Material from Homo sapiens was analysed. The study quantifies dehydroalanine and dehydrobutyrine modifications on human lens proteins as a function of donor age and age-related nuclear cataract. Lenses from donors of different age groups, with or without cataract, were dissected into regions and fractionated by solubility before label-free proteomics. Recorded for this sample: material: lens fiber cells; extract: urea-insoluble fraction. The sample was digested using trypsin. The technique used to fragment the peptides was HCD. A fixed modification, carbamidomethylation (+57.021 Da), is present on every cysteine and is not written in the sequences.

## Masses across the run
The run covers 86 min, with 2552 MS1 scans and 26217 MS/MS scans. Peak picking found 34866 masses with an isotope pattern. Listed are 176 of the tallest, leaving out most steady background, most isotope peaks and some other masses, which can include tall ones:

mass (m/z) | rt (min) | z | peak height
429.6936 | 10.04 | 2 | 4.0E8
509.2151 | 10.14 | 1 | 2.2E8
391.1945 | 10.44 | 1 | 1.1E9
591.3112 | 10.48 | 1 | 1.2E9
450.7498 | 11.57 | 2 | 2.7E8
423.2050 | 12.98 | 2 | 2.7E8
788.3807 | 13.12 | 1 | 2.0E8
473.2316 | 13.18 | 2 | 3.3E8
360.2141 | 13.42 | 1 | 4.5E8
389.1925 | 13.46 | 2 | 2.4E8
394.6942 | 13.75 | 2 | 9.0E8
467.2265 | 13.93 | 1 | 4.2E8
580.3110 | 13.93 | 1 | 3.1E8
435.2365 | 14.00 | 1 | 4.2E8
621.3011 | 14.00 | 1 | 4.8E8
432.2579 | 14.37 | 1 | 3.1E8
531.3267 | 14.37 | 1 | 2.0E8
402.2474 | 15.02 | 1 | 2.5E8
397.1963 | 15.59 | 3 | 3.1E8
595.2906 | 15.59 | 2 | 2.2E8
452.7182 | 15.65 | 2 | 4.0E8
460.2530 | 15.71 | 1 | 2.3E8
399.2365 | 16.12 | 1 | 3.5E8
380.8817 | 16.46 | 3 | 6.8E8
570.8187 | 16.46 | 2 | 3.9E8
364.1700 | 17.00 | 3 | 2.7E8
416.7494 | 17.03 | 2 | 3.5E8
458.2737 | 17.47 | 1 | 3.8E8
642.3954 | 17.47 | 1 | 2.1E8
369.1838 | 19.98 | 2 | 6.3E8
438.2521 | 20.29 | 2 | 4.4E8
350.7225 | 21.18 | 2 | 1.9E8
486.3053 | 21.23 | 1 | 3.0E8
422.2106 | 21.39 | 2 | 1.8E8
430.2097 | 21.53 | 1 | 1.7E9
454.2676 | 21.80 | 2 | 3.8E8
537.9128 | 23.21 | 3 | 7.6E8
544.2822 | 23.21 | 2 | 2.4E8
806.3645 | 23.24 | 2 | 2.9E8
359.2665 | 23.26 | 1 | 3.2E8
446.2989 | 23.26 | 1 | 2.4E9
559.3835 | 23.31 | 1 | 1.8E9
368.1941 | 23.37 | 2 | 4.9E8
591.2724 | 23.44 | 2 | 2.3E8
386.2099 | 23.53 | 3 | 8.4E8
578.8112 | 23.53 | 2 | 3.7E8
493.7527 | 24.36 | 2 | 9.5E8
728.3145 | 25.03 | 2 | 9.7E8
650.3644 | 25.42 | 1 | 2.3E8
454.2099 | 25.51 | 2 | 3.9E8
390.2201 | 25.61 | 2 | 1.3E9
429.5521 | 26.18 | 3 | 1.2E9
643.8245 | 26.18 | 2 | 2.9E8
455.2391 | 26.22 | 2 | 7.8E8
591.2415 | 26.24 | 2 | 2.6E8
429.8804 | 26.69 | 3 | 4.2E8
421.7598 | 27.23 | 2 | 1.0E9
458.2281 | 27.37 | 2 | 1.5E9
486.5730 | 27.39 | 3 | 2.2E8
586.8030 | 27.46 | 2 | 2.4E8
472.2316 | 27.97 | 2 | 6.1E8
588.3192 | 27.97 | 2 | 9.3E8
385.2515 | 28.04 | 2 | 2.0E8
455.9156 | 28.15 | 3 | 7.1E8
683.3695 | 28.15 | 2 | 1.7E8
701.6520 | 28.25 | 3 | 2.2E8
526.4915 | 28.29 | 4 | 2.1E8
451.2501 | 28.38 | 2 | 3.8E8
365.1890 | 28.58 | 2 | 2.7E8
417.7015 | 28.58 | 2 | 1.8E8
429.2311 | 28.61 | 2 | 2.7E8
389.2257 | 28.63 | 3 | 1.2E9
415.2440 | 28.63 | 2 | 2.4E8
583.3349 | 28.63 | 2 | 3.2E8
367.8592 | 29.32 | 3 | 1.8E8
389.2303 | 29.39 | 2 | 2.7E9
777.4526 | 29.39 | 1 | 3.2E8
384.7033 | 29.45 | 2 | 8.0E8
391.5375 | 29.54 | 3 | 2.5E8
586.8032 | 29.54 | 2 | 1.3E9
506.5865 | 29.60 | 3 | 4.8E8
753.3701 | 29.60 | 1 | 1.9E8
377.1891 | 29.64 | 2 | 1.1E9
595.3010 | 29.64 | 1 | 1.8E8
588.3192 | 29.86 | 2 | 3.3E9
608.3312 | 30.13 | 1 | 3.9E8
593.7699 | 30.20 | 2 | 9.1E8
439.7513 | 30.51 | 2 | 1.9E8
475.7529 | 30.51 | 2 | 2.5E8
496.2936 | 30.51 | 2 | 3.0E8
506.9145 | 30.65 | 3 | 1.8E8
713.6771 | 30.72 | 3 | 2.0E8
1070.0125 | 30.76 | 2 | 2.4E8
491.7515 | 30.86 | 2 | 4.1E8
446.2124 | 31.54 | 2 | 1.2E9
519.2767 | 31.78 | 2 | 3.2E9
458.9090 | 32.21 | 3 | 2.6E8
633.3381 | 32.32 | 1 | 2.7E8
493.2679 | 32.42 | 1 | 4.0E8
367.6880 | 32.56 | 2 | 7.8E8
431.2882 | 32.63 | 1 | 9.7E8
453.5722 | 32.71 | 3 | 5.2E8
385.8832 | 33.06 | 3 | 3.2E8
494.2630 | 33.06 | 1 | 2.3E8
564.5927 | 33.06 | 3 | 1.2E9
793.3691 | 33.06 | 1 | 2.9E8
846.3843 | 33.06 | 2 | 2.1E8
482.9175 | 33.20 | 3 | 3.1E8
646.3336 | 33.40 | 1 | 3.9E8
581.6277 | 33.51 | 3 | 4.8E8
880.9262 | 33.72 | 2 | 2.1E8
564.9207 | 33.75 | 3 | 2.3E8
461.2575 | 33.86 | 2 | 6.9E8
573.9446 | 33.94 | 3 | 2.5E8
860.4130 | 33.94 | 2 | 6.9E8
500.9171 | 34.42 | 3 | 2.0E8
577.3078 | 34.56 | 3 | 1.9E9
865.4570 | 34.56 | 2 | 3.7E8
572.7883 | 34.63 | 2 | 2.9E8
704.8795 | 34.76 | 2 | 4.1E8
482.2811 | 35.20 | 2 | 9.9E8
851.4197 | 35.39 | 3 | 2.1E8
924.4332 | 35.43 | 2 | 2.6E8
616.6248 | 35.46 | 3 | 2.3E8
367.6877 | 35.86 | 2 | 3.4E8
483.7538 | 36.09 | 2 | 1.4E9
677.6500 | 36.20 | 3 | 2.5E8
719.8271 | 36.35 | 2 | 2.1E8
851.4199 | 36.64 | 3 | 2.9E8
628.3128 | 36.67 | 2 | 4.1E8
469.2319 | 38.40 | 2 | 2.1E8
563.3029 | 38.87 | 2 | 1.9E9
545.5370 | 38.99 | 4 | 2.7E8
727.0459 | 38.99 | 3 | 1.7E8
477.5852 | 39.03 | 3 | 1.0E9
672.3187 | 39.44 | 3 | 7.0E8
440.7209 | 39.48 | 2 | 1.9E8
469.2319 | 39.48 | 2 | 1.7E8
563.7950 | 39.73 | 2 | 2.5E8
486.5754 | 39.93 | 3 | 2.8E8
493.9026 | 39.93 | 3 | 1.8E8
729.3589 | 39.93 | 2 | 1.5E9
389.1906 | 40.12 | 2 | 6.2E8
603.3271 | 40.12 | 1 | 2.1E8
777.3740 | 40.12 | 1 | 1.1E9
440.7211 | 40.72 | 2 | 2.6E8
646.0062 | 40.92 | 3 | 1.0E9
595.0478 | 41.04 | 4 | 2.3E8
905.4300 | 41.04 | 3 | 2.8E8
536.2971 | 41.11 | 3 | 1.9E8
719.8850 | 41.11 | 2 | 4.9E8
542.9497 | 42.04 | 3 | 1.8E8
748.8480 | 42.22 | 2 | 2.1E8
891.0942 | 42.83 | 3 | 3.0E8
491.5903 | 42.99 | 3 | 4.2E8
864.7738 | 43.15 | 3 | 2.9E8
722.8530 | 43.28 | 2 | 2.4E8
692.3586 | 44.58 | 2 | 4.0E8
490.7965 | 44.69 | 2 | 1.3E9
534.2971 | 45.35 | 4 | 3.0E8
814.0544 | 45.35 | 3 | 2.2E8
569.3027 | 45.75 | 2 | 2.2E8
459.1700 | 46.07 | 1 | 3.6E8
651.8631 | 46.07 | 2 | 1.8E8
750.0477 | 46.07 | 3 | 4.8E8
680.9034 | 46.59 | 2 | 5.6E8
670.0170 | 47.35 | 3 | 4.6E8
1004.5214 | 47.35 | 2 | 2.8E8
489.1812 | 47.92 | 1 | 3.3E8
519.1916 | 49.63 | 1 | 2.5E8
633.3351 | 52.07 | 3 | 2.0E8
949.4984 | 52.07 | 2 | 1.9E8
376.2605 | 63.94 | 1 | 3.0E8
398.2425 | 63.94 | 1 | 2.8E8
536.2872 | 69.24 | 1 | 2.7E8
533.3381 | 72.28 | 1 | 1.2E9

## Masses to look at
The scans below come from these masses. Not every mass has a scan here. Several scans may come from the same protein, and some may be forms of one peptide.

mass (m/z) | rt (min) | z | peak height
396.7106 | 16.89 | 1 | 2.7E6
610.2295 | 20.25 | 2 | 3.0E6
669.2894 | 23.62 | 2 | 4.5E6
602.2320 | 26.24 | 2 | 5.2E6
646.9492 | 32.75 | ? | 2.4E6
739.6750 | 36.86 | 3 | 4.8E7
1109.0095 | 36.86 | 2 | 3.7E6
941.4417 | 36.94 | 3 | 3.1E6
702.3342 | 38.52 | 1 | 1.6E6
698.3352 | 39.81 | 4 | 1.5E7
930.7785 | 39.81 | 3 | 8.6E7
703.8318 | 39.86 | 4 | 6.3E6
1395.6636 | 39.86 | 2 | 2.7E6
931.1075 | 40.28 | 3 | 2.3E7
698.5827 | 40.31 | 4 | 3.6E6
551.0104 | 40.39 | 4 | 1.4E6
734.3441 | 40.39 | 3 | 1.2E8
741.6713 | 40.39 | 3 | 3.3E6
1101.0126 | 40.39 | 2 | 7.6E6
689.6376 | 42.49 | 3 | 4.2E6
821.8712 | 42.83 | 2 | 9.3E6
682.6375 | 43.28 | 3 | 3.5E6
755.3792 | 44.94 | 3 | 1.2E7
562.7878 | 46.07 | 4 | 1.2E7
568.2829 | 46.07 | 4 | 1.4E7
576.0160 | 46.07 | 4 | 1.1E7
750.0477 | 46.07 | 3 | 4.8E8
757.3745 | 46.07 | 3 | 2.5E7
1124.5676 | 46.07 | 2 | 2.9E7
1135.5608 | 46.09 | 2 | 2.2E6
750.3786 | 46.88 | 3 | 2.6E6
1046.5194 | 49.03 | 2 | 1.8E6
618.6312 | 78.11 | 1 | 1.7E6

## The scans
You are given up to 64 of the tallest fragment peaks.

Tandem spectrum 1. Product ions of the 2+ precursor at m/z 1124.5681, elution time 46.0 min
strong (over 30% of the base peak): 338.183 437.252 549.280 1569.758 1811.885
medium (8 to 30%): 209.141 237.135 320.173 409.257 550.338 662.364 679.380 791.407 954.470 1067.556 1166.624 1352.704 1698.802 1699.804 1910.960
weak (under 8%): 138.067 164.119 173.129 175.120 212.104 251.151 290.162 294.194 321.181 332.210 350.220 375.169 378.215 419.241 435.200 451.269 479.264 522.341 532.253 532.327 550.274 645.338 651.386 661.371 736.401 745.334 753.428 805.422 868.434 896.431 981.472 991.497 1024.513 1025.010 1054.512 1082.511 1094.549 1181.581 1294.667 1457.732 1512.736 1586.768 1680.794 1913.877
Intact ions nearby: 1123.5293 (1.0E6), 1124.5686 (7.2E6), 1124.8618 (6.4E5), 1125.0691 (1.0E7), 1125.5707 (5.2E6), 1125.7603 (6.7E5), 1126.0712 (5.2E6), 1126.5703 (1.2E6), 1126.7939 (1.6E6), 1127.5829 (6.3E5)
Interpretation: SLHVLEGCWVLYELPNYR
Confidence: 99%
Could also be: none
Ion assignments: a2 = 173.129, y1 = 175.120, int HV-CO = 209.141, int PN = 212.104, int HV = 237.135, int LH = 251.151, b3-H2O = 320.173, b3 = 338.183, int LHV = 350.220, int PNY = 375.169, a4 = 409.257, b4-H2O = 419.241, y3-NH3 = 435.200, b4 = 437.252, int HVLE = 479.264, a5 = 522.341, y4-NH3 = 532.253, b5-H2O = 532.327, y4 = 549.280, b5 = 550.338, y5-NH3 = 645.338, a6 = 651.386, b6-H2O = 661.371, y5 = 662.364, b6 = 679.380, b7 = 736.401, y6 = 791.407, a8 = 868.434, b8 = 896.431, y7 = 954.470, y16++ = 1024.513, y16++ M+1 = 1025.010, a9 = 1054.512, y8 = 1067.556, b9 = 1082.511, y9 = 1166.624, b10 = 1181.581, b11 = 1294.667, y10 = 1352.704, b12 = 1457.732, y11 = 1512.736, y12 = 1569.758, b13 = 1586.768, y13-H2O = 1680.794, y13 = 1698.802, y13 M+1 = 1699.804, y14 = 1811.885, b16 = 1910.960

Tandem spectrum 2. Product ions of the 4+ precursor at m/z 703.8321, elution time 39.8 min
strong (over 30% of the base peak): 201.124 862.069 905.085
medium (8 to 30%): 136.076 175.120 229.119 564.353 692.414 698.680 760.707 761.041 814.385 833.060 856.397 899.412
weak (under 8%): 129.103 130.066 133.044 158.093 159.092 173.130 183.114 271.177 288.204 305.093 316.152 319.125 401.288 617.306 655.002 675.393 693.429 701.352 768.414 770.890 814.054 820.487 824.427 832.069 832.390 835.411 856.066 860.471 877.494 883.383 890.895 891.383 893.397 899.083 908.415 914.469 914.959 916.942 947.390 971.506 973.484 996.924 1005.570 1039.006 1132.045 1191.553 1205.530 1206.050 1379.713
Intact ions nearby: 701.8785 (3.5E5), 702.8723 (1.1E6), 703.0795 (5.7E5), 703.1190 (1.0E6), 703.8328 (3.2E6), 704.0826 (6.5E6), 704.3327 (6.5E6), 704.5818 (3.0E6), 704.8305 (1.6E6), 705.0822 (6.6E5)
Interpretation: no reliable match

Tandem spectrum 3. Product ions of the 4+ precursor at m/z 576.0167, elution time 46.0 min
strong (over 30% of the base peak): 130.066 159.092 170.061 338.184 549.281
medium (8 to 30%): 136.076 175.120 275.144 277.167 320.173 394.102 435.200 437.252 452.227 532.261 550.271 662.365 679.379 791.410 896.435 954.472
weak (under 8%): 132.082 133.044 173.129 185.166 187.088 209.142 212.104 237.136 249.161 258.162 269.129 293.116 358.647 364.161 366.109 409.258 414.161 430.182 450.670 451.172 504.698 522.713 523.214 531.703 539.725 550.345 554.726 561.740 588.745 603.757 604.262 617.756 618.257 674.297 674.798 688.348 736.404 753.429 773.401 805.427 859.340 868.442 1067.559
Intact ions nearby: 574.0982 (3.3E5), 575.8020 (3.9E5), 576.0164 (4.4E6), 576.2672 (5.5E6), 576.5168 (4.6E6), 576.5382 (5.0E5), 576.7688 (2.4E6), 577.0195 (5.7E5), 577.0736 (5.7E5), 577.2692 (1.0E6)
Interpretation: unidentified

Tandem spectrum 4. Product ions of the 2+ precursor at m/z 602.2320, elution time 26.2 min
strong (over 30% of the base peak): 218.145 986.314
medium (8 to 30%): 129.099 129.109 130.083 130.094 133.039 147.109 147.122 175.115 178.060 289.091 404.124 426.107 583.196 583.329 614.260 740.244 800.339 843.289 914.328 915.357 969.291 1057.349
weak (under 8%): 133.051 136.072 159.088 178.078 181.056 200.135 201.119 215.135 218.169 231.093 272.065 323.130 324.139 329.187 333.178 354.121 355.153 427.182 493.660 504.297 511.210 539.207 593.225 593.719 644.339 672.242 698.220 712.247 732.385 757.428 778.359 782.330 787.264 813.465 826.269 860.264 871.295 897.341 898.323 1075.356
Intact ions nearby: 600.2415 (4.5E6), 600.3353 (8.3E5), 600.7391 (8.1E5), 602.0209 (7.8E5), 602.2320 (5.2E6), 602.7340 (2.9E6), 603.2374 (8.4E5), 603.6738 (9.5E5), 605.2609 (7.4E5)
Interpretation: CQDWGAMDAK, carrying a sodium ion in place of a proton (+21.982 Da) at an undetermined site
Confidence: 90%
Could also be: none
Ion assignments: y3 = 333.178, b3 = 426.107, p-H2O++ = 593.225, p-NH3++ = 593.719, a6 = 712.247, b6 = 740.244, y7 = 778.359, a7 = 843.289, b7 = 871.295, y8 = 915.357, b8-NH3 = 969.291, b8 = 986.314, b9 = 1057.349

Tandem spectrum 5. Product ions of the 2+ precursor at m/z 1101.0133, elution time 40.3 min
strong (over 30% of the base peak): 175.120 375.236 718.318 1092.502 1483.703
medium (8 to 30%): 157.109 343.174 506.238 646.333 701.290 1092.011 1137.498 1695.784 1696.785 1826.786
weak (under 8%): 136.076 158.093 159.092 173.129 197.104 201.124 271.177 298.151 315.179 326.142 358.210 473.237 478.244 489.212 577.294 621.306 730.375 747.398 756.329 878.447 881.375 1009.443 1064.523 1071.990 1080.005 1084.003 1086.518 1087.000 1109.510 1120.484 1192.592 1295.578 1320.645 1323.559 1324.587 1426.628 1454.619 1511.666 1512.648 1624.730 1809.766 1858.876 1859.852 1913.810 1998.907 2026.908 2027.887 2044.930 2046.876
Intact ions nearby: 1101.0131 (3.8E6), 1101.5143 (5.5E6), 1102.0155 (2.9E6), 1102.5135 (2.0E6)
Interpretation: RGEYPDYQQWMGLSDSIR
Confidence: 99%
Could also be: none
Ion assignments: Y immonium = 136.076, y1-H2O = 157.109, y1-NH3 = 158.093, W immonium = 159.092, int LS-CO = 173.129, y1 = 175.120, b2-NH3 = 197.104, int LS = 201.124, y2-NH3 = 271.177, a3 = 315.179, b3-NH3 = 326.142, b3 = 343.174, y3-NH3 = 358.210, y3 = 375.236, y4-NH3 = 473.237, a4 = 478.244, b4-NH3 = 489.212, b4 = 506.238, y5 = 577.294, b6-NH3 = 701.290, b6 = 718.318, y7-NH3 = 730.375, y7 = 747.398, b12++ = 756.329, y8 = 878.447, b7 = 881.375, b8 = 1009.443, y9 = 1064.523, p-H2O++ = 1092.011, p-NH3++ = 1092.502, a9 = 1109.510, b9-NH3 = 1120.484, b9 = 1137.498, y10 = 1192.592, a10 = 1295.578, y11 = 1320.645, b10 = 1323.559, a11 = 1426.628, b11 = 1454.619, y12 = 1483.703, b13 = 1624.730, y14 = 1695.784, y14 M+1 = 1696.785, b15-NH3 = 1809.766, b15 = 1826.786, y15 = 1858.876, b16 = 1913.810, a17 = 1998.907, b17 = 2026.908, y17-NH3 = 2027.887, y17 = 2044.930

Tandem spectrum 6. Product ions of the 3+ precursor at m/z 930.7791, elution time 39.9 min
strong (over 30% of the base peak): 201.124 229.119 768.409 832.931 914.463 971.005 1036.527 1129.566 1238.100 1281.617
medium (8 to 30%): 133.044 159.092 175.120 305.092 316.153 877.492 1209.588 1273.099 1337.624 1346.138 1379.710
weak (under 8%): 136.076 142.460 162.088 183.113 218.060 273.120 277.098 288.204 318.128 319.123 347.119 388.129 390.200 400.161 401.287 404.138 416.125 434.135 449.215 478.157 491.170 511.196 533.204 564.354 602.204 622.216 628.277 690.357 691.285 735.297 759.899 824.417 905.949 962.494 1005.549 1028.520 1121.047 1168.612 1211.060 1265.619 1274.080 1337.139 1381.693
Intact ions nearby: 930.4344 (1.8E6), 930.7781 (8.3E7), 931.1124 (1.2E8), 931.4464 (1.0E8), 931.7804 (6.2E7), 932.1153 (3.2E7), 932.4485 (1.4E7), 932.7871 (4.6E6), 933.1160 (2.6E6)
Interpretation: VESGCWMLYERPNYQGQQYLLR
Confidence: 99%
Could also be: none
Ion assignments: C(cam) immonium = 133.044, Y immonium = 136.076, W immonium = 159.092, y1 = 175.120, a2 = 201.124, int GC = 218.060, b2 = 229.119, y2 = 288.204, int SGC = 305.092, b3 = 316.153, int WM = 318.128, int CW-CO = 319.123, int CW = 347.119, y3 = 401.287, int GCW = 404.138, int ESGC = 434.135, int YER = 449.215, int CWM = 478.157, int SGCW = 491.170, b5 = 533.204, y4 = 564.354, y11++ = 690.357, y12-NH3++ = 759.899, y12++ = 768.409, y13-NH3++ = 824.417, y13++ = 832.931, y7 = 877.492, y14-NH3++ = 905.949, y14++ = 914.463, y15-NH3++ = 962.494, y15++ = 971.005, y8 = 1005.549, y16++ = 1036.527, y17-NH3++ = 1121.047, y17++ = 1129.566, y9 = 1168.612, y18++ = 1209.588, y19++ = 1238.100, y20-NH3++ = 1273.099, y20++ = 1281.617, y21-NH3++ = 1337.624, y21++ = 1346.138, y11 = 1379.710

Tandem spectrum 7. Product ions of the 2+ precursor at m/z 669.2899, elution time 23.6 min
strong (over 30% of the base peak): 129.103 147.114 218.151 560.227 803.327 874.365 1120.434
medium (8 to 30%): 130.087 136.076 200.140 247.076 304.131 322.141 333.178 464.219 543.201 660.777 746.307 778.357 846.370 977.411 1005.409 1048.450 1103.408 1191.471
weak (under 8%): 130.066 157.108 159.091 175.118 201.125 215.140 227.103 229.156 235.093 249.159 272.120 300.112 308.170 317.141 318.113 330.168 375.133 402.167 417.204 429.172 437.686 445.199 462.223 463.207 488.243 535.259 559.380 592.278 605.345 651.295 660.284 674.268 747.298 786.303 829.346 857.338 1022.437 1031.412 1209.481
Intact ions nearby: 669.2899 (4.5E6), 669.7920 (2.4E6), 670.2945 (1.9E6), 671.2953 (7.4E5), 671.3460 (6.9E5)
Compared with scan 4, this peptide measures about 134.12 Da heavier. Recurring here: that scan's y3 and y7. Moved by the same mass: scan 4's b3 to 560.227 (b4 here), b6 to 874.365 (b7 here), b7 to 1005.409 (b8 here), b8 to 1120.434 (b9 here), b9 to 1191.471 (b10 here).
Interpretation: RCQDWGAMDAK
Confidence: 99%
Could also be: none
Ion assignments: y1-H2O = 129.103, y1-NH3 = 130.087, y1 = 147.114, W immonium = 159.091, y2-H2O = 200.140, y2-NH3 = 201.125, y2 = 218.151, int MD = 247.076, b2-NH3 = 300.112, b2 = 317.141, int AMD = 318.113, y3 = 333.178, int GAMD = 375.133, b6++ = 402.167, a3 = 417.204, b7-NH3++ = 429.172, b7++ = 437.686, b3 = 445.199, y4 = 464.219, y5 = 535.259, b4-NH3 = 543.201, b4 = 560.227, y6 = 592.278, p-H2O++ = 660.284, p-NH3++ = 660.777, b5 = 746.307, y7 = 778.357, b6-NH3 = 786.303, b6 = 803.327, a7 = 846.370, b7-NH3 = 857.338, b7 = 874.365, a8 = 977.411, b8 = 1005.409, b9-NH3 = 1103.408, b9 = 1120.434, b10 = 1191.471

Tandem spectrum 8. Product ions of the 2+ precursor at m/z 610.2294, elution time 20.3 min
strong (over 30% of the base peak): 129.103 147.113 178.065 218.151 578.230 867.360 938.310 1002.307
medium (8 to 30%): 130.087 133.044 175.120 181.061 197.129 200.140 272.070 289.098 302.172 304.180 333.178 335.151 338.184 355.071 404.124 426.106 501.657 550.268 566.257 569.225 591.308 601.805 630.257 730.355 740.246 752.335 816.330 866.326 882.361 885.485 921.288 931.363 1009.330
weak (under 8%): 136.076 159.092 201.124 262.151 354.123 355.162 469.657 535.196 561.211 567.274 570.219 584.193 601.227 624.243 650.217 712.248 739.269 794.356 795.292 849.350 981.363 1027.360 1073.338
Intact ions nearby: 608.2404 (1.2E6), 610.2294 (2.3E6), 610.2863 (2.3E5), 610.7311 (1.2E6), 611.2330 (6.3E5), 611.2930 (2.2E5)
Against scan 4, this peptide measures about 15.99 Da heavier. Shared peaks include that scan's b3, b6 and y3. Shifted by that mass: that scan's b8 to 1002.307, b9 to 1073.338, y7 to 794.356, y8 to 931.363.
Interpretation: CQDWGAM[+15.9949]DAK with a sodium ion in place of a proton (+21.982 Da); the site is not settled
Confidence: 85%
Could also be: none
Ion assignments: y1-H2O = 129.103, y1-NH3 = 130.087, a1 = 133.044, y1 = 147.113, W immonium = 159.092, y2-H2O = 200.140, y2-NH3 = 201.124, y2 = 218.151, b2-NH3 = 272.070, b2 = 289.098, y3 = 333.178, b3 = 426.106, p-CH4SO++ = 578.230, p-H2O++ = 601.227, a6 = 712.248, y7-CH4SO = 730.355, b6 = 740.246, y7 = 794.356, y8-CH4SO = 867.360, y8 = 931.363, b8-CH4SO = 938.310, b8 = 1002.307, b9 = 1073.338

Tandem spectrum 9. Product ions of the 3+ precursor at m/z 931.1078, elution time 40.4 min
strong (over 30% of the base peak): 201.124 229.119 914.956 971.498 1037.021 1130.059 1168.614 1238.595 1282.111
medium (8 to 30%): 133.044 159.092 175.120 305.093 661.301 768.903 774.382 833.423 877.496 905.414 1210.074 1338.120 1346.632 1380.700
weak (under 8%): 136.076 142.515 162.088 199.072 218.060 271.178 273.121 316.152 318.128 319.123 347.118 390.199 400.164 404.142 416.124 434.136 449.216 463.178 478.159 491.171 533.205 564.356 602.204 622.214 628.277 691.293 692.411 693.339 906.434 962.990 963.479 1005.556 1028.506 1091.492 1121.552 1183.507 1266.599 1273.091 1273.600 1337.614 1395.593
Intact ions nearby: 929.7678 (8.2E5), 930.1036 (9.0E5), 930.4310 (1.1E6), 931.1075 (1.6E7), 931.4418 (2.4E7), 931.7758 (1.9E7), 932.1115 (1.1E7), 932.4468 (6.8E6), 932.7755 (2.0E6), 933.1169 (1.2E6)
Relative to scan 6, this peptide measures about 0.99 Da heavier. Shared peaks include that scan's b2, b3, b5, y1, y4, y7, y8 and y9. Moved by the same mass, divided by the ion's charge: that scan's y11 to 1380.700, y12++ to 768.903, y13++ to 833.423, y14++ to 914.956, y15++ to 971.498.
Interpretation: VESGCWMLYERPN[+0.9840]YQGQQYLLR
Confidence: 98%
Could also be: none
Ion assignments: C(cam) immonium = 133.044, Y immonium = 136.076, W immonium = 159.092, y1 = 175.120, a2 = 201.124, int GC = 218.060, b2 = 229.119, y2-NH3 = 271.178, int SGC = 305.093, b3 = 316.152, int WM = 318.128, int CW-CO = 319.123, int CW = 347.118, int GCW = 404.142, int ESGC = 434.136, int YER = 449.216, int CWM = 478.159, int SGCW = 491.171, b5 = 533.205, y4 = 564.356, y5 = 692.411, y12++ = 768.903, y13++ = 833.423, y7 = 877.496, y14++ = 914.956, y15-NH3++ = 962.990, y15++ = 971.498, y8 = 1005.556, y16-NH3++ = 1028.506, y16++ = 1037.021, y17-NH3++ = 1121.552, y17++ = 1130.059, y9 = 1168.614, y18++ = 1210.074, y19++ = 1238.595, y20-H2O++ = 1273.091, y20-NH3++ = 1273.600, y20++ = 1282.111, y21-H2O++ = 1337.614, y21-NH3++ = 1338.120, y21++ = 1346.632, y11 = 1380.700

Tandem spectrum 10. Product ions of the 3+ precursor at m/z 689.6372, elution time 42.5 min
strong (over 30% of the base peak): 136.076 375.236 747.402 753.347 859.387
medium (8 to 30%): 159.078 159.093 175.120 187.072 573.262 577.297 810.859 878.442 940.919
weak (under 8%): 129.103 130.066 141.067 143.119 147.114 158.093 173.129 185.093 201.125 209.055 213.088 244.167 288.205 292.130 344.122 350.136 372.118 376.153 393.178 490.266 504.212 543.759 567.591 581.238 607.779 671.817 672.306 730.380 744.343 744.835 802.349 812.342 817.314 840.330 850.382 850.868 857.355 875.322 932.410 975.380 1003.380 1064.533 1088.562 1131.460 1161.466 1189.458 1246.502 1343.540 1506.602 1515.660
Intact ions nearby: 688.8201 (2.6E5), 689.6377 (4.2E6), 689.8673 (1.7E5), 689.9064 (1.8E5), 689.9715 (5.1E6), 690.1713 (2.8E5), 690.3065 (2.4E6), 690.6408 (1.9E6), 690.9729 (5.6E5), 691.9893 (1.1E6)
Interpretation: none found

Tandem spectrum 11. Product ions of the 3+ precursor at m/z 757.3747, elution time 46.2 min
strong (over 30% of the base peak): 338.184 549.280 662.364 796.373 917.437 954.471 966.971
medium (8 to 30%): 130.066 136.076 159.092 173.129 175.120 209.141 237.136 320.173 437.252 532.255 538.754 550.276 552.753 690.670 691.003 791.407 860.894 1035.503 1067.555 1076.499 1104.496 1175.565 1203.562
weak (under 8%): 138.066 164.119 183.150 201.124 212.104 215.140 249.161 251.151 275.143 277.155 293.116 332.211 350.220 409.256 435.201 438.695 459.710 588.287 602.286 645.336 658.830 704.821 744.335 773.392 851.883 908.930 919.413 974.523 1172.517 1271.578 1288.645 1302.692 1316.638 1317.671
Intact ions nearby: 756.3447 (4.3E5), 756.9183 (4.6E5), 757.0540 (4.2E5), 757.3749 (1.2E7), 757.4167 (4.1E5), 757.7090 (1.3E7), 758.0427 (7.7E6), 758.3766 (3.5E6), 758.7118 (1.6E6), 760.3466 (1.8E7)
Against scan 1, this peptide measures about 21.98 Da heavier. Recurring here: that scan's b3, b4, y1, y4, y5, y6, y7 and y8. Shifted by that mass, divided by the ion's charge: scan 1's b9 to 1104.496, b10 to 1203.562, b11 to 1316.638, y16++ to 1035.503.
Interpretation: SLHVLEGCWVLYELPNYR plus a sodium ion in place of a proton (+21.982 Da), site not determined
Confidence: 90%
Could also be: none
Ion assignments: Y immonium = 136.076, W immonium = 159.092, a2 = 173.129, y1 = 175.120, b2 = 201.124, int HV-CO = 209.141, int PN = 212.104, int HV = 237.136, int LY-CO = 249.161, int LH = 251.151, y4++ = 275.143, int LY = 277.155, int YE = 293.116, b3-H2O = 320.173, b3 = 338.184, int LHV = 350.220, a4 = 409.256, y3-NH3 = 435.201, b4 = 437.252, b8++ = 459.710, y4-NH3 = 532.255, y4 = 549.280, b9++ = 552.753, b10++ = 602.286, y5-NH3 = 645.336, b11++ = 658.830, y5 = 662.364, y16+++ = 690.670, y16+++ M+1 = 691.003, y6-H2O = 773.392, y6 = 791.407, y13-H2O++ = 851.883, y13++ = 860.894, y14-NH3++ = 908.930, y14++ = 917.437, y7 = 954.471, b16++ = 966.971, y16++ = 1035.503, y8 = 1067.555, a9 = 1076.499, b9 = 1104.496, a10 = 1175.565, b10 = 1203.562, a11 = 1288.645, b11 = 1316.638

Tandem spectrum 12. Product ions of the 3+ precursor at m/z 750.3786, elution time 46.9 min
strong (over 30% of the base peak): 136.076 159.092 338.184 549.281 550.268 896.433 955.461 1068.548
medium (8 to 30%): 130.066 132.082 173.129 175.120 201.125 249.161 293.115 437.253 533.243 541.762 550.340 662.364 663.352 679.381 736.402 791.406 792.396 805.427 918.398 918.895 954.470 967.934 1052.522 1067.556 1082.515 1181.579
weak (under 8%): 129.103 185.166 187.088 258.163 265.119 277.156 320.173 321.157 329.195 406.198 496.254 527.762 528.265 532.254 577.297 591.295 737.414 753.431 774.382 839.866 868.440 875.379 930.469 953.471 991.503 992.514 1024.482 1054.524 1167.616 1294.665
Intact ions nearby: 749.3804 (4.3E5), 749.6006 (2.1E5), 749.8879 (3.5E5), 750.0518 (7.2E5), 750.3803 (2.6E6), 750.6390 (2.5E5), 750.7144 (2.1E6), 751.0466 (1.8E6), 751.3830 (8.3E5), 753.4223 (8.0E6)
Relative to scan 1, the neutral mass is about 0.99 Da heavier. Shared peaks include that scan's b5, b6, b7, b8, b9, b10, b11 and y1. Shifted by that mass: scan 1's y4 to 550.268, y5 to 663.352, y6 to 792.396, y7 to 955.461, y8 to 1068.548.
Interpretation: SLHVLEGCWVLYELPN[+0.9840]YR
Confidence: 95%
Could also be: none
Ion assignments: Y immonium = 136.076, W immonium = 159.092, a2 = 173.129, y1 = 175.120, b2 = 201.125, int LY-CO = 249.161, int YE-CO = 265.119, int LY = 277.156, int YE = 293.115, b3-H2O = 320.173, y2-NH3 = 321.157, b3 = 338.184, int LYE = 406.198, b4 = 437.253, y4-H2O = 532.254, y4-NH3 = 533.243, b9++ = 541.762, y4 = 550.268, b5 = 550.340, b10++ = 591.295, y5 = 663.352, b6 = 679.381, b7 = 736.402, y6-H2O = 774.382, y6 = 792.396, a8 = 868.440, b8 = 896.433, y7 = 955.461, a9 = 1054.524, y8 = 1068.548, b9 = 1082.515, y9 = 1167.616, b10 = 1181.579, b11 = 1294.665

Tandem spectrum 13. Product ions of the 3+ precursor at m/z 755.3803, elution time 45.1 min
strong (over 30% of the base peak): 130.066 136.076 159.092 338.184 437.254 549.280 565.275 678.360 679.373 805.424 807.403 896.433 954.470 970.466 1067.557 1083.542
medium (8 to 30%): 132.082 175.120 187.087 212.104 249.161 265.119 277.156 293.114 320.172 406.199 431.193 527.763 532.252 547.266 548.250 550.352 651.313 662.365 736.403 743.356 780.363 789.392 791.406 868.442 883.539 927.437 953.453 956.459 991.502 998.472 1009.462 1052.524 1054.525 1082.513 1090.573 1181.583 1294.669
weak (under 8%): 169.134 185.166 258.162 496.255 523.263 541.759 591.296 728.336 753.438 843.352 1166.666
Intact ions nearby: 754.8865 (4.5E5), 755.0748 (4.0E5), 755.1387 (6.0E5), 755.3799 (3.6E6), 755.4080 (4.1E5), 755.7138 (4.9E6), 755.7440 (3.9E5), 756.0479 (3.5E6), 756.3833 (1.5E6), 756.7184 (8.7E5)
Interpretation: SLHVLEGCWVLYELP[+15.9949]NYR
Confidence: 35%
Could also be: none
Ion assignments: Y immonium = 136.076, W immonium = 159.092, y1 = 175.120, int LY-CO = 249.161, int YE-CO = 265.119, int LY = 277.156, int YE = 293.114, b3-H2O = 320.172, b3 = 338.184, int LYE = 406.199, b4 = 437.254, b9++ = 541.759, y4-H2O = 547.266, y4-NH3 = 548.250, y4 = 565.275, b10++ = 591.296, y5 = 678.360, b7 = 736.403, y6-H2O = 789.392, y6 = 807.403, a8 = 868.442, b8 = 896.433, y7 = 970.466, a9 = 1054.525, b9 = 1082.513, y8 = 1083.542, b10 = 1181.583, b11 = 1294.669

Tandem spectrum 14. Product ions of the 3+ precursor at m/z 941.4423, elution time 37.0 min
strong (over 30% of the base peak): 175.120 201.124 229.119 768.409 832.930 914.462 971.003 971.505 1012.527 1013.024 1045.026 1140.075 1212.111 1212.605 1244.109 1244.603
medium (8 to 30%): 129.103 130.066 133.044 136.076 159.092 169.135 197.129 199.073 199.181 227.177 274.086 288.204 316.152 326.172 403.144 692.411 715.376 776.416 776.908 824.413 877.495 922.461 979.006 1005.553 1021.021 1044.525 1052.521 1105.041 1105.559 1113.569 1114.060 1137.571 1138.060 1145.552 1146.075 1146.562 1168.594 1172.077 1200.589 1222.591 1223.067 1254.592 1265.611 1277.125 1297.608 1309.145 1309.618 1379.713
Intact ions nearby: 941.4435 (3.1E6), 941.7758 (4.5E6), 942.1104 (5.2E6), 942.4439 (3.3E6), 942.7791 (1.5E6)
Compared with scan 6, the neutral mass is about 31.99 Da heavier. Recurring here: that scan's y2, y7, y8, y11, y12++, y13++, y14++ and y15++. Shifted by that mass, divided by the ion's charge: that scan's y16++ to 1052.521, y17++ to 1145.552, y20++ to 1297.608.
Interpretation: VESGCWM[+31.9898]LYERPNYQGQQYLLR
Confidence: 85%
Could also be: none
Ion assignments: C(cam) immonium = 133.044, Y immonium = 136.076, W immonium = 159.092, y1 = 175.120, int LL-CO = 199.181, a2 = 201.124, int LL = 227.177, b2 = 229.119, y2 = 288.204, b3 = 316.152, y5 = 692.411, y12++ = 768.409, y13-NH3++ = 824.413, y13++ = 832.930, y7 = 877.495, y14++ = 914.462, y15++ = 971.003, y15++ M+1 = 971.505, y8 = 1005.553, y16++ = 1052.521, y17++ = 1145.552, y20++ = 1297.608, y11 = 1379.713

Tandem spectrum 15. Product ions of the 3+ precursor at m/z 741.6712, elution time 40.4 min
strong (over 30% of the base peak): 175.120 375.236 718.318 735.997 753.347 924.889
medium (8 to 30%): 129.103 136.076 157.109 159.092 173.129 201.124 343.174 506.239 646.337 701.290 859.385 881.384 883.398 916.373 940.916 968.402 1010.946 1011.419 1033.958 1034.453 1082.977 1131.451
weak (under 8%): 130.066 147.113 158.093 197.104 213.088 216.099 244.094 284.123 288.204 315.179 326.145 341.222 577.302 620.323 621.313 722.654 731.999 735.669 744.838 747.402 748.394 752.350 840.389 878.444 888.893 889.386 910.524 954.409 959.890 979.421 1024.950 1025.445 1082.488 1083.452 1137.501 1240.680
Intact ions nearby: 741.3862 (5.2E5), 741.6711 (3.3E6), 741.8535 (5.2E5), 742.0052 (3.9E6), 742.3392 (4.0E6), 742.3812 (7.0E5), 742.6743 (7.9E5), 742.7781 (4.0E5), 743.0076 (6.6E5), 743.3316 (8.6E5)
Interpretation: unknown

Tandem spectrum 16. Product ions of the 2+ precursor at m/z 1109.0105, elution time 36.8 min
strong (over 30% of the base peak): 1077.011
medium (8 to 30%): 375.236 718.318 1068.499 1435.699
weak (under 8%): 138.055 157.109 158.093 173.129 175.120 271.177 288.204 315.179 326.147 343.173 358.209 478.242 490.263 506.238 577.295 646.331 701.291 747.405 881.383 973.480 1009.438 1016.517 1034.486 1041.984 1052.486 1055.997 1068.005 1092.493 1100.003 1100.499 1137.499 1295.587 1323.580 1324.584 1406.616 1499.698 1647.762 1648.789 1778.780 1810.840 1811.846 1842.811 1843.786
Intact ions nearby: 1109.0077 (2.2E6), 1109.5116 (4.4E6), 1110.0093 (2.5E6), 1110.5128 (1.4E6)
Relative to scan 5, this peptide measures about 15.99 Da heavier. Shared peaks include that scan's b7, b8, b9, b10, y1, y3, y5 and y7. Shifted by that mass: scan 5's y12 to 1499.698.
Interpretation: RGEYPDYQQWM[+15.9949]GLSDSIR
Confidence: 99%
Could also be: none
Ion assignments: y1-H2O = 157.109, y1-NH3 = 158.093, y1 = 175.120, y2-NH3 = 271.177, y2 = 288.204, a3 = 315.179, b3-NH3 = 326.147, b3 = 343.173, y3-NH3 = 358.209, y3 = 375.236, a4 = 478.242, y4 = 490.263, b4 = 506.238, y5 = 577.295, b6-NH3 = 701.291, b6 = 718.318, y7 = 747.405, b7 = 881.383, b8 = 1009.438, y9-CH4SO = 1016.517, p-CH4SO++ = 1077.011, p-H2O++ = 1100.003, p-NH3++ = 1100.499, b9 = 1137.499, a10 = 1295.587, b10 = 1323.580, b10 M+1 = 1324.584, b11-CH4SO = 1406.616, y12-CH4SO = 1435.699, y12 = 1499.698, b15-CH4SO = 1778.780, y15-CH4SO = 1810.840, y15-CH4SO M+1 = 1811.846

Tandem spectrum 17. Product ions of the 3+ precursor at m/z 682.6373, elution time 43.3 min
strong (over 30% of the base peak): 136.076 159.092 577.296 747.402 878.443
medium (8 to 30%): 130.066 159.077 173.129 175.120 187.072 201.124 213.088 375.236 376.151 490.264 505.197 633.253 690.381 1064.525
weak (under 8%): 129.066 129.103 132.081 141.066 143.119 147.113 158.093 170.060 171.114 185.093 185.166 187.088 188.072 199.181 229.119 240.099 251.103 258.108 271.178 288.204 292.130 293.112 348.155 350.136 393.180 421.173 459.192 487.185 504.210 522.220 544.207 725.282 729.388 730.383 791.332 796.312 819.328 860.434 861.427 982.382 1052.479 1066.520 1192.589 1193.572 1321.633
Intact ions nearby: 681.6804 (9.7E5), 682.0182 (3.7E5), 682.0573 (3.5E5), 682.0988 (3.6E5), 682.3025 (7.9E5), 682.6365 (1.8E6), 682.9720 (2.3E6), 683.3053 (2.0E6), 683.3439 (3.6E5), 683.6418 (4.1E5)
Against scan 5, the neutral mass is about 155.12 Da lighter. Shared peaks include scan 5's y1, y3, y5, y7, y8 and y9. Shifted by that mass: scan 5's b9 to 982.382 (b8 here).
Interpretation: GEYPDYQQ[+0.9840]WMGLSDSIR
Confidence: 75%
Could also be: GEYPDYQ[+0.9840]QWMGLSDSIR [25%]
The site of the modification is ambiguous.
Ion assignments (best match): Y immonium = 136.076, int GL-CO = 143.119, y1-NH3 = 158.093, a2 = 159.077, W immonium = 159.092, int GL = 171.114, int LS-CO = 173.129, y1 = 175.120, int PD-CO = 185.093, b2 = 187.072, int LS = 201.124, int PD = 213.088, int QQ[+0.9840] = 258.108, y2-NH3 = 271.178, y2 = 288.204, int YQ = 292.130, int EY = 293.112, b3 = 350.136, y3 = 375.236, int YPD = 376.151, int YQQ[+0.9840] = 421.173, y4 = 490.264, int PDYQ = 504.210, int EYPD = 505.197, b5-H2O = 544.207, y5 = 577.296, int PDYQQ[+0.9840] = 633.253, y6 = 690.381, b6 = 725.282, y7-H2O = 729.388, y7-NH3 = 730.383, y7 = 747.402, y8-H2O = 860.434, y8 = 878.443, b8 = 982.382, y9 = 1064.525, y10 = 1193.572, y11 = 1321.633

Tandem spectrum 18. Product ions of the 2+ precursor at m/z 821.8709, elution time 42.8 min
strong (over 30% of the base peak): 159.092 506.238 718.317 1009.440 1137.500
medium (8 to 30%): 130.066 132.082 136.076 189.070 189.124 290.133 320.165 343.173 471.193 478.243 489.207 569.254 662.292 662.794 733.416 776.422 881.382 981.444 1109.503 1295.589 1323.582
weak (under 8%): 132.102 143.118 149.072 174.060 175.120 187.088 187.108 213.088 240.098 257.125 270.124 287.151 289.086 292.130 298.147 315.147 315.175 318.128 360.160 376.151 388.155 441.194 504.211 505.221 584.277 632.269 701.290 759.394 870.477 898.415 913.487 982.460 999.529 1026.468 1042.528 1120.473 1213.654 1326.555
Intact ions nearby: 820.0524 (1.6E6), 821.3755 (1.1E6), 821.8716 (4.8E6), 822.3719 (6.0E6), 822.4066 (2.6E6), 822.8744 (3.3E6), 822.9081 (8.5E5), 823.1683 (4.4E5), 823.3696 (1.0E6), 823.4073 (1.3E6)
Against scan 5, this peptide measures about 558.28 Da lighter. The peaks in common include scan 5's b3, b4, b6, b7, b8, b9 and b10. Shifted by that mass: scan 5's y8 to 320.165 (y3 here).
Interpretation: RGEYPDYQQWMGL
Confidence: 99%
Could also be: none
Ion assignments: y1 = 132.102, Y immonium = 136.076, W immonium = 159.092, int MG = 189.070, y2 = 189.124, int PD = 213.088, int QQ = 257.125, int QW-CO = 287.151, int WM-CO = 290.133, int YQ = 292.130, int QW = 315.147, a3 = 315.175, int WM = 318.128, y3 = 320.165, b3 = 343.173, int YPD = 376.151, b7++ = 441.194, a4 = 478.243, b4-NH3 = 489.207, int PDYQ = 504.211, b8++ = 505.221, b4 = 506.238, b9++ = 569.254, int PDYQQ = 632.269, b10++ = 662.292, b10++ M+1 = 662.794, b6-NH3 = 701.290, b6 = 718.317, b7 = 881.382, a8 = 981.444, b8 = 1009.440, a9 = 1109.503, b9-NH3 = 1120.473, b9 = 1137.500, a10 = 1295.589, b10 = 1323.582

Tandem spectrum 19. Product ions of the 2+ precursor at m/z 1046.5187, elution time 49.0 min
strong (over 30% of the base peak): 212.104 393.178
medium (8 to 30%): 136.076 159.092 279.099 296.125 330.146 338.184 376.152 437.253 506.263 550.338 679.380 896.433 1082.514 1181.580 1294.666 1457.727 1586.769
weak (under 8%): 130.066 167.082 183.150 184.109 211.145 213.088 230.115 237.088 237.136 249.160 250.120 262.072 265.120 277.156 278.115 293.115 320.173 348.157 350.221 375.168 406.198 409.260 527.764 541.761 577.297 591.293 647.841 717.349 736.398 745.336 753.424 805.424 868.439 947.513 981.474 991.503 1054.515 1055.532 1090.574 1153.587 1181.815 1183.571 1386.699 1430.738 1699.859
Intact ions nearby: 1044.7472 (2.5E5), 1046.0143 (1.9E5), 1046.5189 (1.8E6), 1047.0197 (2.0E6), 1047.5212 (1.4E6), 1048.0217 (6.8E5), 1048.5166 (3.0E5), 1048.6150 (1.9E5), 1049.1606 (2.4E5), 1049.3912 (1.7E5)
Compared with scan 1, this peptide measures about 156.10 Da lighter. Recurring here: scan 1's b6, b7, b8, b9, b10, b11, b12 and b13. Shifted by that mass: scan 1's y4 to 393.178 (y3 here), y5 to 506.263 (y4 here).
Interpretation: SLHVLEGCWVLYELPNY
Confidence: 99%
Could also be: none
Ion assignments: Y immonium = 136.076, W immonium = 159.092, int LP-CO = 183.150, int PN-CO = 184.109, int LP = 211.145, int PN = 212.104, int HV = 237.136, int LY-CO = 249.160, int YE-CO = 265.120, int LY = 277.156, y2-H2O = 278.115, y2-NH3 = 279.099, int YE = 293.115, y2 = 296.125, b3-H2O = 320.173, b3 = 338.184, int LHV = 350.221, y3-H2O = 375.168, y3-NH3 = 376.152, y3 = 393.178, int LYE = 406.198, a4 = 409.260, b4 = 437.253, y4 = 506.263, b9++ = 541.761, b5 = 550.338, b10++ = 591.293, b11++ = 647.841, b6 = 679.380, b7 = 736.398, a8 = 868.439, b8 = 896.433, a9 = 1054.515, b9 = 1082.514, a10 = 1153.587, b10 = 1181.580, b11 = 1294.666, b12 = 1457.727, b13 = 1586.769, b14 = 1699.859

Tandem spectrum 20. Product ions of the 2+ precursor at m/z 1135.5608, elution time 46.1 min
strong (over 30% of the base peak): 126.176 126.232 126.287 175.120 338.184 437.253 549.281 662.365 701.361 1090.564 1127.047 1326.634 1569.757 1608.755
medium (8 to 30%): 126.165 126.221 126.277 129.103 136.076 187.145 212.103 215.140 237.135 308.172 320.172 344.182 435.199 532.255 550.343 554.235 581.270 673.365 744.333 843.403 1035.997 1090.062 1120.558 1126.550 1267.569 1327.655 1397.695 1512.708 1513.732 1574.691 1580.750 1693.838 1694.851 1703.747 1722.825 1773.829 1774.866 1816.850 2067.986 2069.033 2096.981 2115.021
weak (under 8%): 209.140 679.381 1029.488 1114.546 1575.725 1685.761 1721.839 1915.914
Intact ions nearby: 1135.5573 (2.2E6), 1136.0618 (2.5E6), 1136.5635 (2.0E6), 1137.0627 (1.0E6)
Interpretation: SLHVLEGCWVLYELPNYR with a sodium ion in place of a proton (+21.982 Da); the site is not settled
Confidence: 35%
Could also be: none
Ion assignments: Y immonium = 136.076, y1 = 175.120, int HV-CO = 209.140, int PN = 212.103, int HV = 237.135, b3-H2O = 320.172, b3 = 338.184, y3-NH3 = 435.199, b4 = 437.253, y4-NH3 = 532.255, y4 = 549.281, y5 = 662.365, a6 = 673.365, b6 = 701.361, p-H2O++ = 1126.550, p-NH3++ = 1127.047, y12 = 1569.757, a13 = 1580.750, b13 = 1608.755, a14 = 1693.838, a14 M+1 = 1694.851, y13-NH3 = 1703.747, b14 = 1721.839, y14-NH3 = 1816.850, b16-NH3 = 1915.914

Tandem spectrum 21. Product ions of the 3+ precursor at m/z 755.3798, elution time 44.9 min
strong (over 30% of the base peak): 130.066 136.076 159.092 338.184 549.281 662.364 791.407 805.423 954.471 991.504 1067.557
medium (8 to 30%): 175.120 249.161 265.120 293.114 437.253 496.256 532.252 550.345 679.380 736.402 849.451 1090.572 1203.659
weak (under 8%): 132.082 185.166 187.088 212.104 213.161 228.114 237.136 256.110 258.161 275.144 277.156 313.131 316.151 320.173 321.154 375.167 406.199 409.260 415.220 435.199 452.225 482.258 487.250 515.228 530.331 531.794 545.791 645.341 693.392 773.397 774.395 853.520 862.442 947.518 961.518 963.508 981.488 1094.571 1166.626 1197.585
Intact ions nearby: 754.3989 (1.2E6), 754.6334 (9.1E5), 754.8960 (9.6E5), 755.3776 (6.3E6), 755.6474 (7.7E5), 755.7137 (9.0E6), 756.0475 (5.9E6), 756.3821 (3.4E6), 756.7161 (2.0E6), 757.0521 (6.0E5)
Against scan 1, this peptide measures about 16.00 Da heavier. Shared peaks include scan 1's b7, y1, y4, y5, y6, y7, y8 and y9. Shifted by that mass: that scan's b10 to 1197.585.
Interpretation: SLHVLEGCW[+15.9949]VLYELPNYR
Confidence: 90%
Could also be: none
Ion assignments: Y immonium = 136.076, W immonium = 159.092, y1 = 175.120, int VL-CO = 185.166, int PN = 212.104, int VL = 213.161, int HV = 237.136, int LY-CO = 249.161, int YE-CO = 265.120, y4++ = 275.144, int LY = 277.156, int YE = 293.114, b3-H2O = 320.173, y2-NH3 = 321.154, b3 = 338.184, int PNY = 375.167, int LYE = 406.199, a4 = 409.260, y3-NH3 = 435.199, b4 = 437.253, y3 = 452.225, y4-NH3 = 532.252, y4 = 549.281, y5-NH3 = 645.341, y5 = 662.364, b6 = 679.380, b7 = 736.402, y6-H2O = 773.397, y6-H2O M+1 = 774.395, y6 = 791.407, y7 = 954.471, y8 = 1067.557, y9 = 1166.626, b10 = 1197.585

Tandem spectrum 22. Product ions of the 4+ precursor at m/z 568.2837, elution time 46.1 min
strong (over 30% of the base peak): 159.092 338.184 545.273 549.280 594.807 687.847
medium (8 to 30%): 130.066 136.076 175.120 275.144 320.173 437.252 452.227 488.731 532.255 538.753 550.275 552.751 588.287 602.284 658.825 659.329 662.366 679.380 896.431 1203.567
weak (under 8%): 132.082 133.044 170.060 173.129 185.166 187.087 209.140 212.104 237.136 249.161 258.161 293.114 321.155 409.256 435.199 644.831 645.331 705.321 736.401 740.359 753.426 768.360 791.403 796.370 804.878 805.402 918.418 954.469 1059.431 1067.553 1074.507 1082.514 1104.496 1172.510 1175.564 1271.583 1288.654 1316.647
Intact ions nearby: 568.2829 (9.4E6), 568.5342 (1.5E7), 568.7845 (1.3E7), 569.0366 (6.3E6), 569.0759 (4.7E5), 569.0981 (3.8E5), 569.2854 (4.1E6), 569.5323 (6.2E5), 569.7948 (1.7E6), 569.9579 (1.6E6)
Same neutral mass and time as scan 11, whose b11, b11++, y4, y4++, y5, y6, y7 and y8 are here too. So this is probably the same peptide, although on its own this scan gives no match.
Interpretation: no peptide assigned

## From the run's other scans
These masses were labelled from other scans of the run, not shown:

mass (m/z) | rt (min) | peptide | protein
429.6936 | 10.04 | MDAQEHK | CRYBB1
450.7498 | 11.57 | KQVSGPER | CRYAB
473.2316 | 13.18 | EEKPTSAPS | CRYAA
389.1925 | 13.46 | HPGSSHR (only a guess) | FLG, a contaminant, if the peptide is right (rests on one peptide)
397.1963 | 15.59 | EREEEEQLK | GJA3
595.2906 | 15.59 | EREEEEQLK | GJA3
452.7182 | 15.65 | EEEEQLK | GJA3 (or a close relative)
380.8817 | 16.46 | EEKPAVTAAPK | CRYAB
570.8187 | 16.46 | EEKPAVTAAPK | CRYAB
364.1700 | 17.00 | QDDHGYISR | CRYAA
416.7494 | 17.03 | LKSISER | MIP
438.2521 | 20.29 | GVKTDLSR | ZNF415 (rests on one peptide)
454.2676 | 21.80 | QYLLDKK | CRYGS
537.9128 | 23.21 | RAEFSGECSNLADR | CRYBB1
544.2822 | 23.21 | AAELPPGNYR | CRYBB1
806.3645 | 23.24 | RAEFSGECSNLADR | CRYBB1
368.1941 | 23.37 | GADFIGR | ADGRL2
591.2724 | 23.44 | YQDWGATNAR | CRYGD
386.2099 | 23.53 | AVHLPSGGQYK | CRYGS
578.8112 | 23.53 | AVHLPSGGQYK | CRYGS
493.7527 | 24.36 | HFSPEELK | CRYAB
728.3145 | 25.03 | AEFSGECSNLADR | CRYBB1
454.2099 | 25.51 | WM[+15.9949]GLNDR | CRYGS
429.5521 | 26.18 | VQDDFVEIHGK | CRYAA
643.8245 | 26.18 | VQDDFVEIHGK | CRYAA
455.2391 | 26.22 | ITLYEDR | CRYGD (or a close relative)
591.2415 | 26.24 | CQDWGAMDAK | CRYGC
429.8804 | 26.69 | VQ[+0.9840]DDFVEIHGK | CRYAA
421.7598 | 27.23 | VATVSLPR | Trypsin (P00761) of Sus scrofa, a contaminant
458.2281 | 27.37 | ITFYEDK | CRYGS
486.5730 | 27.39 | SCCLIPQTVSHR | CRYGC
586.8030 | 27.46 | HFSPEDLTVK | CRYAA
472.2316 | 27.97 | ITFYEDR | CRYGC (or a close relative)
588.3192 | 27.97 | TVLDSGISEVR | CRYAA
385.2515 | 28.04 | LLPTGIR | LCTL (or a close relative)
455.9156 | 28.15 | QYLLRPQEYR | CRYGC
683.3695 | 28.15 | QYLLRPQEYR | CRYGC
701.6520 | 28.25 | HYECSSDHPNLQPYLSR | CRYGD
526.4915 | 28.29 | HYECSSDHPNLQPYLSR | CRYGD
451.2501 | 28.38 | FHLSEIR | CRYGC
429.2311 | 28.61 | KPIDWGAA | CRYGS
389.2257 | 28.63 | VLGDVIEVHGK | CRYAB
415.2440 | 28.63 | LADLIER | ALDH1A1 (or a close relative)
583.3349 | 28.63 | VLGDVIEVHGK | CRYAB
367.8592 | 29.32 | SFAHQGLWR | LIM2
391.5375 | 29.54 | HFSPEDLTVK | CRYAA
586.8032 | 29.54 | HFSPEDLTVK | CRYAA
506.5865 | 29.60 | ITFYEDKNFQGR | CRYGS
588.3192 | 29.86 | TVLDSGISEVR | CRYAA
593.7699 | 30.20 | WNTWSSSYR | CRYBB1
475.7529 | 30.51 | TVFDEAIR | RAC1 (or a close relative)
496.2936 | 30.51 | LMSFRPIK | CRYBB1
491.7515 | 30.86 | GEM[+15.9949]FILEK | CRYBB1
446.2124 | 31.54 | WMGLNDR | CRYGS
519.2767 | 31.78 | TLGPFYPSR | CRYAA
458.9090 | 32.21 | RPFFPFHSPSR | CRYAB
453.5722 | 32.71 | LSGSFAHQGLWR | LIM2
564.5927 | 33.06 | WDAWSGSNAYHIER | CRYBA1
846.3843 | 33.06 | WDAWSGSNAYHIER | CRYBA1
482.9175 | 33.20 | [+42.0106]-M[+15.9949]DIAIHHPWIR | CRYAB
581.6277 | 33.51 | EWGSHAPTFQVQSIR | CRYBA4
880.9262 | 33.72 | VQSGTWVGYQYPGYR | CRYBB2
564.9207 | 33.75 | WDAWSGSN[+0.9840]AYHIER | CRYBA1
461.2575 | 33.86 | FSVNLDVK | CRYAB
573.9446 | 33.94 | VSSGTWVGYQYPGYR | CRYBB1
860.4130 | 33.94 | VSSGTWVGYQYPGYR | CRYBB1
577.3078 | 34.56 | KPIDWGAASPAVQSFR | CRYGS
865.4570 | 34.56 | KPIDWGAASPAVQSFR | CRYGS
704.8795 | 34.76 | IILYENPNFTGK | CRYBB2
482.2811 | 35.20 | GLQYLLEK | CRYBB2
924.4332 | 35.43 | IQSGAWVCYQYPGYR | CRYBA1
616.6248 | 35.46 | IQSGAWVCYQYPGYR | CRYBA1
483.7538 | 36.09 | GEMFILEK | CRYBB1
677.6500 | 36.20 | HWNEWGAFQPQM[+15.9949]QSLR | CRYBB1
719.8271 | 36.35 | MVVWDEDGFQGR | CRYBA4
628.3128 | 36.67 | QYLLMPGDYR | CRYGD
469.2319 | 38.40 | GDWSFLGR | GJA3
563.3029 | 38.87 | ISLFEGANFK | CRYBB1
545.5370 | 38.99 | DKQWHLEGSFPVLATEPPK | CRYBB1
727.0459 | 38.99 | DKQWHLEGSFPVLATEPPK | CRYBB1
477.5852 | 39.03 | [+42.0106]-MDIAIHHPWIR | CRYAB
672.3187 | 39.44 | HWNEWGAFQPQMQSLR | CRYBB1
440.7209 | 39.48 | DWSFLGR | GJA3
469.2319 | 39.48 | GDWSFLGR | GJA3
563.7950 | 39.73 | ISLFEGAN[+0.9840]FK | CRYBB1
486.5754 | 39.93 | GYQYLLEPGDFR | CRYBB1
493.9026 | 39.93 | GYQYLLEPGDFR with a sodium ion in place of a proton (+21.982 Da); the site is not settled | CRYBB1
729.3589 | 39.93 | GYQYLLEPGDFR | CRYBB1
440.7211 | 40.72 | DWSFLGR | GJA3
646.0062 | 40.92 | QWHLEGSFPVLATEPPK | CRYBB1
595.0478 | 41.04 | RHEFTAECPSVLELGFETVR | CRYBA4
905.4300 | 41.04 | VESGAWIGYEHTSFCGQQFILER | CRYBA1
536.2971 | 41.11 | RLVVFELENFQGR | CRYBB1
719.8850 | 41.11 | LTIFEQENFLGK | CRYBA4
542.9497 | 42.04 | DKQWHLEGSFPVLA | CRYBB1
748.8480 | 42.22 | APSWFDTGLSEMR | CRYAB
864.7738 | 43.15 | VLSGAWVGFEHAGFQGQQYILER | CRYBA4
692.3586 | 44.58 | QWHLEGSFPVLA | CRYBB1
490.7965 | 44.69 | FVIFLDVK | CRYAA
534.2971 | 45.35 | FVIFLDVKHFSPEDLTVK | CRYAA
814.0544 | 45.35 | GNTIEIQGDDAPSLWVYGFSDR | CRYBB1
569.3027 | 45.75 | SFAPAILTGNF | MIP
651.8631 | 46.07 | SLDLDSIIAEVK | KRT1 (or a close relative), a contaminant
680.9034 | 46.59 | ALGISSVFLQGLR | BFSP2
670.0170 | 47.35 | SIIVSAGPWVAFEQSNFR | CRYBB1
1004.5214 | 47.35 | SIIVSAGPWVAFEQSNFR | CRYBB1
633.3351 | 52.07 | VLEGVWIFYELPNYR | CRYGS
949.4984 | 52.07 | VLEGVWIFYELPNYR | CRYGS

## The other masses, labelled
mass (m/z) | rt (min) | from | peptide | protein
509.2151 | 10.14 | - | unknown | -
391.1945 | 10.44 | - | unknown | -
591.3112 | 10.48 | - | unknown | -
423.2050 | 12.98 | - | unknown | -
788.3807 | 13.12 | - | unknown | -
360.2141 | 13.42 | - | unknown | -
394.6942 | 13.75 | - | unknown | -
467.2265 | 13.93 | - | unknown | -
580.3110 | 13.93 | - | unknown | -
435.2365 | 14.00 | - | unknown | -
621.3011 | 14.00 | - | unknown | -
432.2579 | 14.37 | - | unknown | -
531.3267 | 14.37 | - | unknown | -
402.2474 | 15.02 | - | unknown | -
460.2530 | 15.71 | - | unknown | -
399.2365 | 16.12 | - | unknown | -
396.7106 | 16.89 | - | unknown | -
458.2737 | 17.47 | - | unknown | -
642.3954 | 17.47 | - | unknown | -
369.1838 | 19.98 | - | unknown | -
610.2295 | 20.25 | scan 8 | CQDWGAM[+15.9949]DAK and a sodium ion in place of a proton (+21.982 Da), position not fixed by the fragments | CRYGC
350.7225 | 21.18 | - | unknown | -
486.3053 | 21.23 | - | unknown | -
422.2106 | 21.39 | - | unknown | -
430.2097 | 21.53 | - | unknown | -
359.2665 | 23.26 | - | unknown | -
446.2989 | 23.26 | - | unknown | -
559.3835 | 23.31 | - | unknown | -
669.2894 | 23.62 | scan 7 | RCQDWGAMDAK | CRYGC
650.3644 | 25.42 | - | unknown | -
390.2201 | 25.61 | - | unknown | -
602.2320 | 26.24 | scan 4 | CQDWGAMDAK and a sodium ion in place of a proton (+21.982 Da), position not fixed by the fragments | CRYGC
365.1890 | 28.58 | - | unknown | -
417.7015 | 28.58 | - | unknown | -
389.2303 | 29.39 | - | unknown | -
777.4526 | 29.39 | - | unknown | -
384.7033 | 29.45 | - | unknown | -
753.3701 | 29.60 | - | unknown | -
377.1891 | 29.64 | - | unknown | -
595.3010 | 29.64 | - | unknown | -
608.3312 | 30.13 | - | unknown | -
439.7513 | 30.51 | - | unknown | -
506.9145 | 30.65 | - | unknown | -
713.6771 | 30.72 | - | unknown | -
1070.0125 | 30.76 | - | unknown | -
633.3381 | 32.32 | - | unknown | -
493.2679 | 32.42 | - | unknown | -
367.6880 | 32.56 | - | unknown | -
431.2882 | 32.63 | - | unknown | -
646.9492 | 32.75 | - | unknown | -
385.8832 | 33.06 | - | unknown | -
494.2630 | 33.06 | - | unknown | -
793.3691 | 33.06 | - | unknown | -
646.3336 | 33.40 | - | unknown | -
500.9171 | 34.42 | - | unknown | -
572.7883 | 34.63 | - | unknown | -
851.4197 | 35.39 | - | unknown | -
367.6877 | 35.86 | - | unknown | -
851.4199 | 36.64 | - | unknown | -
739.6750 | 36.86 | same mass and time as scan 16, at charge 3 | RGEYPDYQQWM[+15.9949]GLSDSIR | CRYGC (or a close relative)
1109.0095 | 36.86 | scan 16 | RGEYPDYQQWM[+15.9949]GLSDSIR | CRYGC (or a close relative)
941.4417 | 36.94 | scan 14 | VESGCWM[+31.9898]LYERPNYQGQQYLLR | CRYGC
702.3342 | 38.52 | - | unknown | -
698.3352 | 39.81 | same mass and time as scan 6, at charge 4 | VESGCWMLYERPNYQGQQYLLR | CRYGC
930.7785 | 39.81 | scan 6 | VESGCWMLYERPNYQGQQYLLR | CRYGC
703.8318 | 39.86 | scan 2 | unknown | -
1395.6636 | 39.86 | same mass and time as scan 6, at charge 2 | VESGCWMLYERPNYQGQQYLLR | CRYGC
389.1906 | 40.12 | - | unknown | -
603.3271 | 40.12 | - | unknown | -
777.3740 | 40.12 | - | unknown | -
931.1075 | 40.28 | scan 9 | VESGCWMLYERPN[+0.9840]YQGQQYLLR | CRYGC
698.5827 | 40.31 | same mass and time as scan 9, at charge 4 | VESGCWMLYERPN[+0.9840]YQGQQYLLR | CRYGC
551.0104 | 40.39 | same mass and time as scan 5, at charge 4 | RGEYPDYQQWMGLSDSIR | CRYGC (or a close relative)
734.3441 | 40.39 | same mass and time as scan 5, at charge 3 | RGEYPDYQQWMGLSDSIR | CRYGC (or a close relative)
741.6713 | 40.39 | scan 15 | unknown | -
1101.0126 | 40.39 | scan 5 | RGEYPDYQQWMGLSDSIR | CRYGC (or a close relative)
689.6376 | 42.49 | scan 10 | unknown | -
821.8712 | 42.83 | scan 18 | RGEYPDYQQWMGL | CRYGC (or a close relative)
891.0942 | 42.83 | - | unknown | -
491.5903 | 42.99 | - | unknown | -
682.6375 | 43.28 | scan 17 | GEYPDYQQ[+0.9840]WMGLSDSIR (site uncertain) | CRYGC (or a close relative)
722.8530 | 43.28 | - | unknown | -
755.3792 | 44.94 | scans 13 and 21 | SLHVLEGCW[+15.9949]VLYELPNYR | CRYGC
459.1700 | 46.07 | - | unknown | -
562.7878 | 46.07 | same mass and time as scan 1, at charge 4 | SLHVLEGCWVLYELPNYR | CRYGC
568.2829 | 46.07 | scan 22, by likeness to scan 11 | SLHVLEGCWVLYELPNYR, carrying a sodium ion in place of a proton (+21.982 Da) at an undetermined site | CRYGC
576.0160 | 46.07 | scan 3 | unknown | -
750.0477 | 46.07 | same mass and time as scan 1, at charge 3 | SLHVLEGCWVLYELPNYR | CRYGC
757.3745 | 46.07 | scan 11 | SLHVLEGCWVLYELPNYR + a sodium ion in place of a proton (+21.982 Da) (site open) | CRYGC
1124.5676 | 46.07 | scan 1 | SLHVLEGCWVLYELPNYR | CRYGC
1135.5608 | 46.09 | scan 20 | SLHVLEGCWVLYELPNYR plus a sodium ion in place of a proton (+21.982 Da), site not determined (only a guess) | CRYGC, if the peptide is right
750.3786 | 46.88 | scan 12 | SLHVLEGCWVLYELPN[+0.9840]YR | CRYGC
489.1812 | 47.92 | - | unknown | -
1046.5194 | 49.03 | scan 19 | SLHVLEGCWVLYELPNY | CRYGC
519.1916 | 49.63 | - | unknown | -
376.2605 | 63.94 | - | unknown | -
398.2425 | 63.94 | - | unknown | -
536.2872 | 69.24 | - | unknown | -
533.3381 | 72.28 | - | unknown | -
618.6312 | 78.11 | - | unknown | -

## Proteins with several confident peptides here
- Scans 1, 4, 5, 6, 7, 8, 9, 11, 12, 14, 16, 17, 18, 19 and 21: 8 peptides of Gamma-crystallin C (CRYGC, P07315). These scans cover residues 38-77, 123-140 and 153-163 of its 174 residues. 3 of the peptides could also come from a close relative. Scans 13 and 20 may belong here too.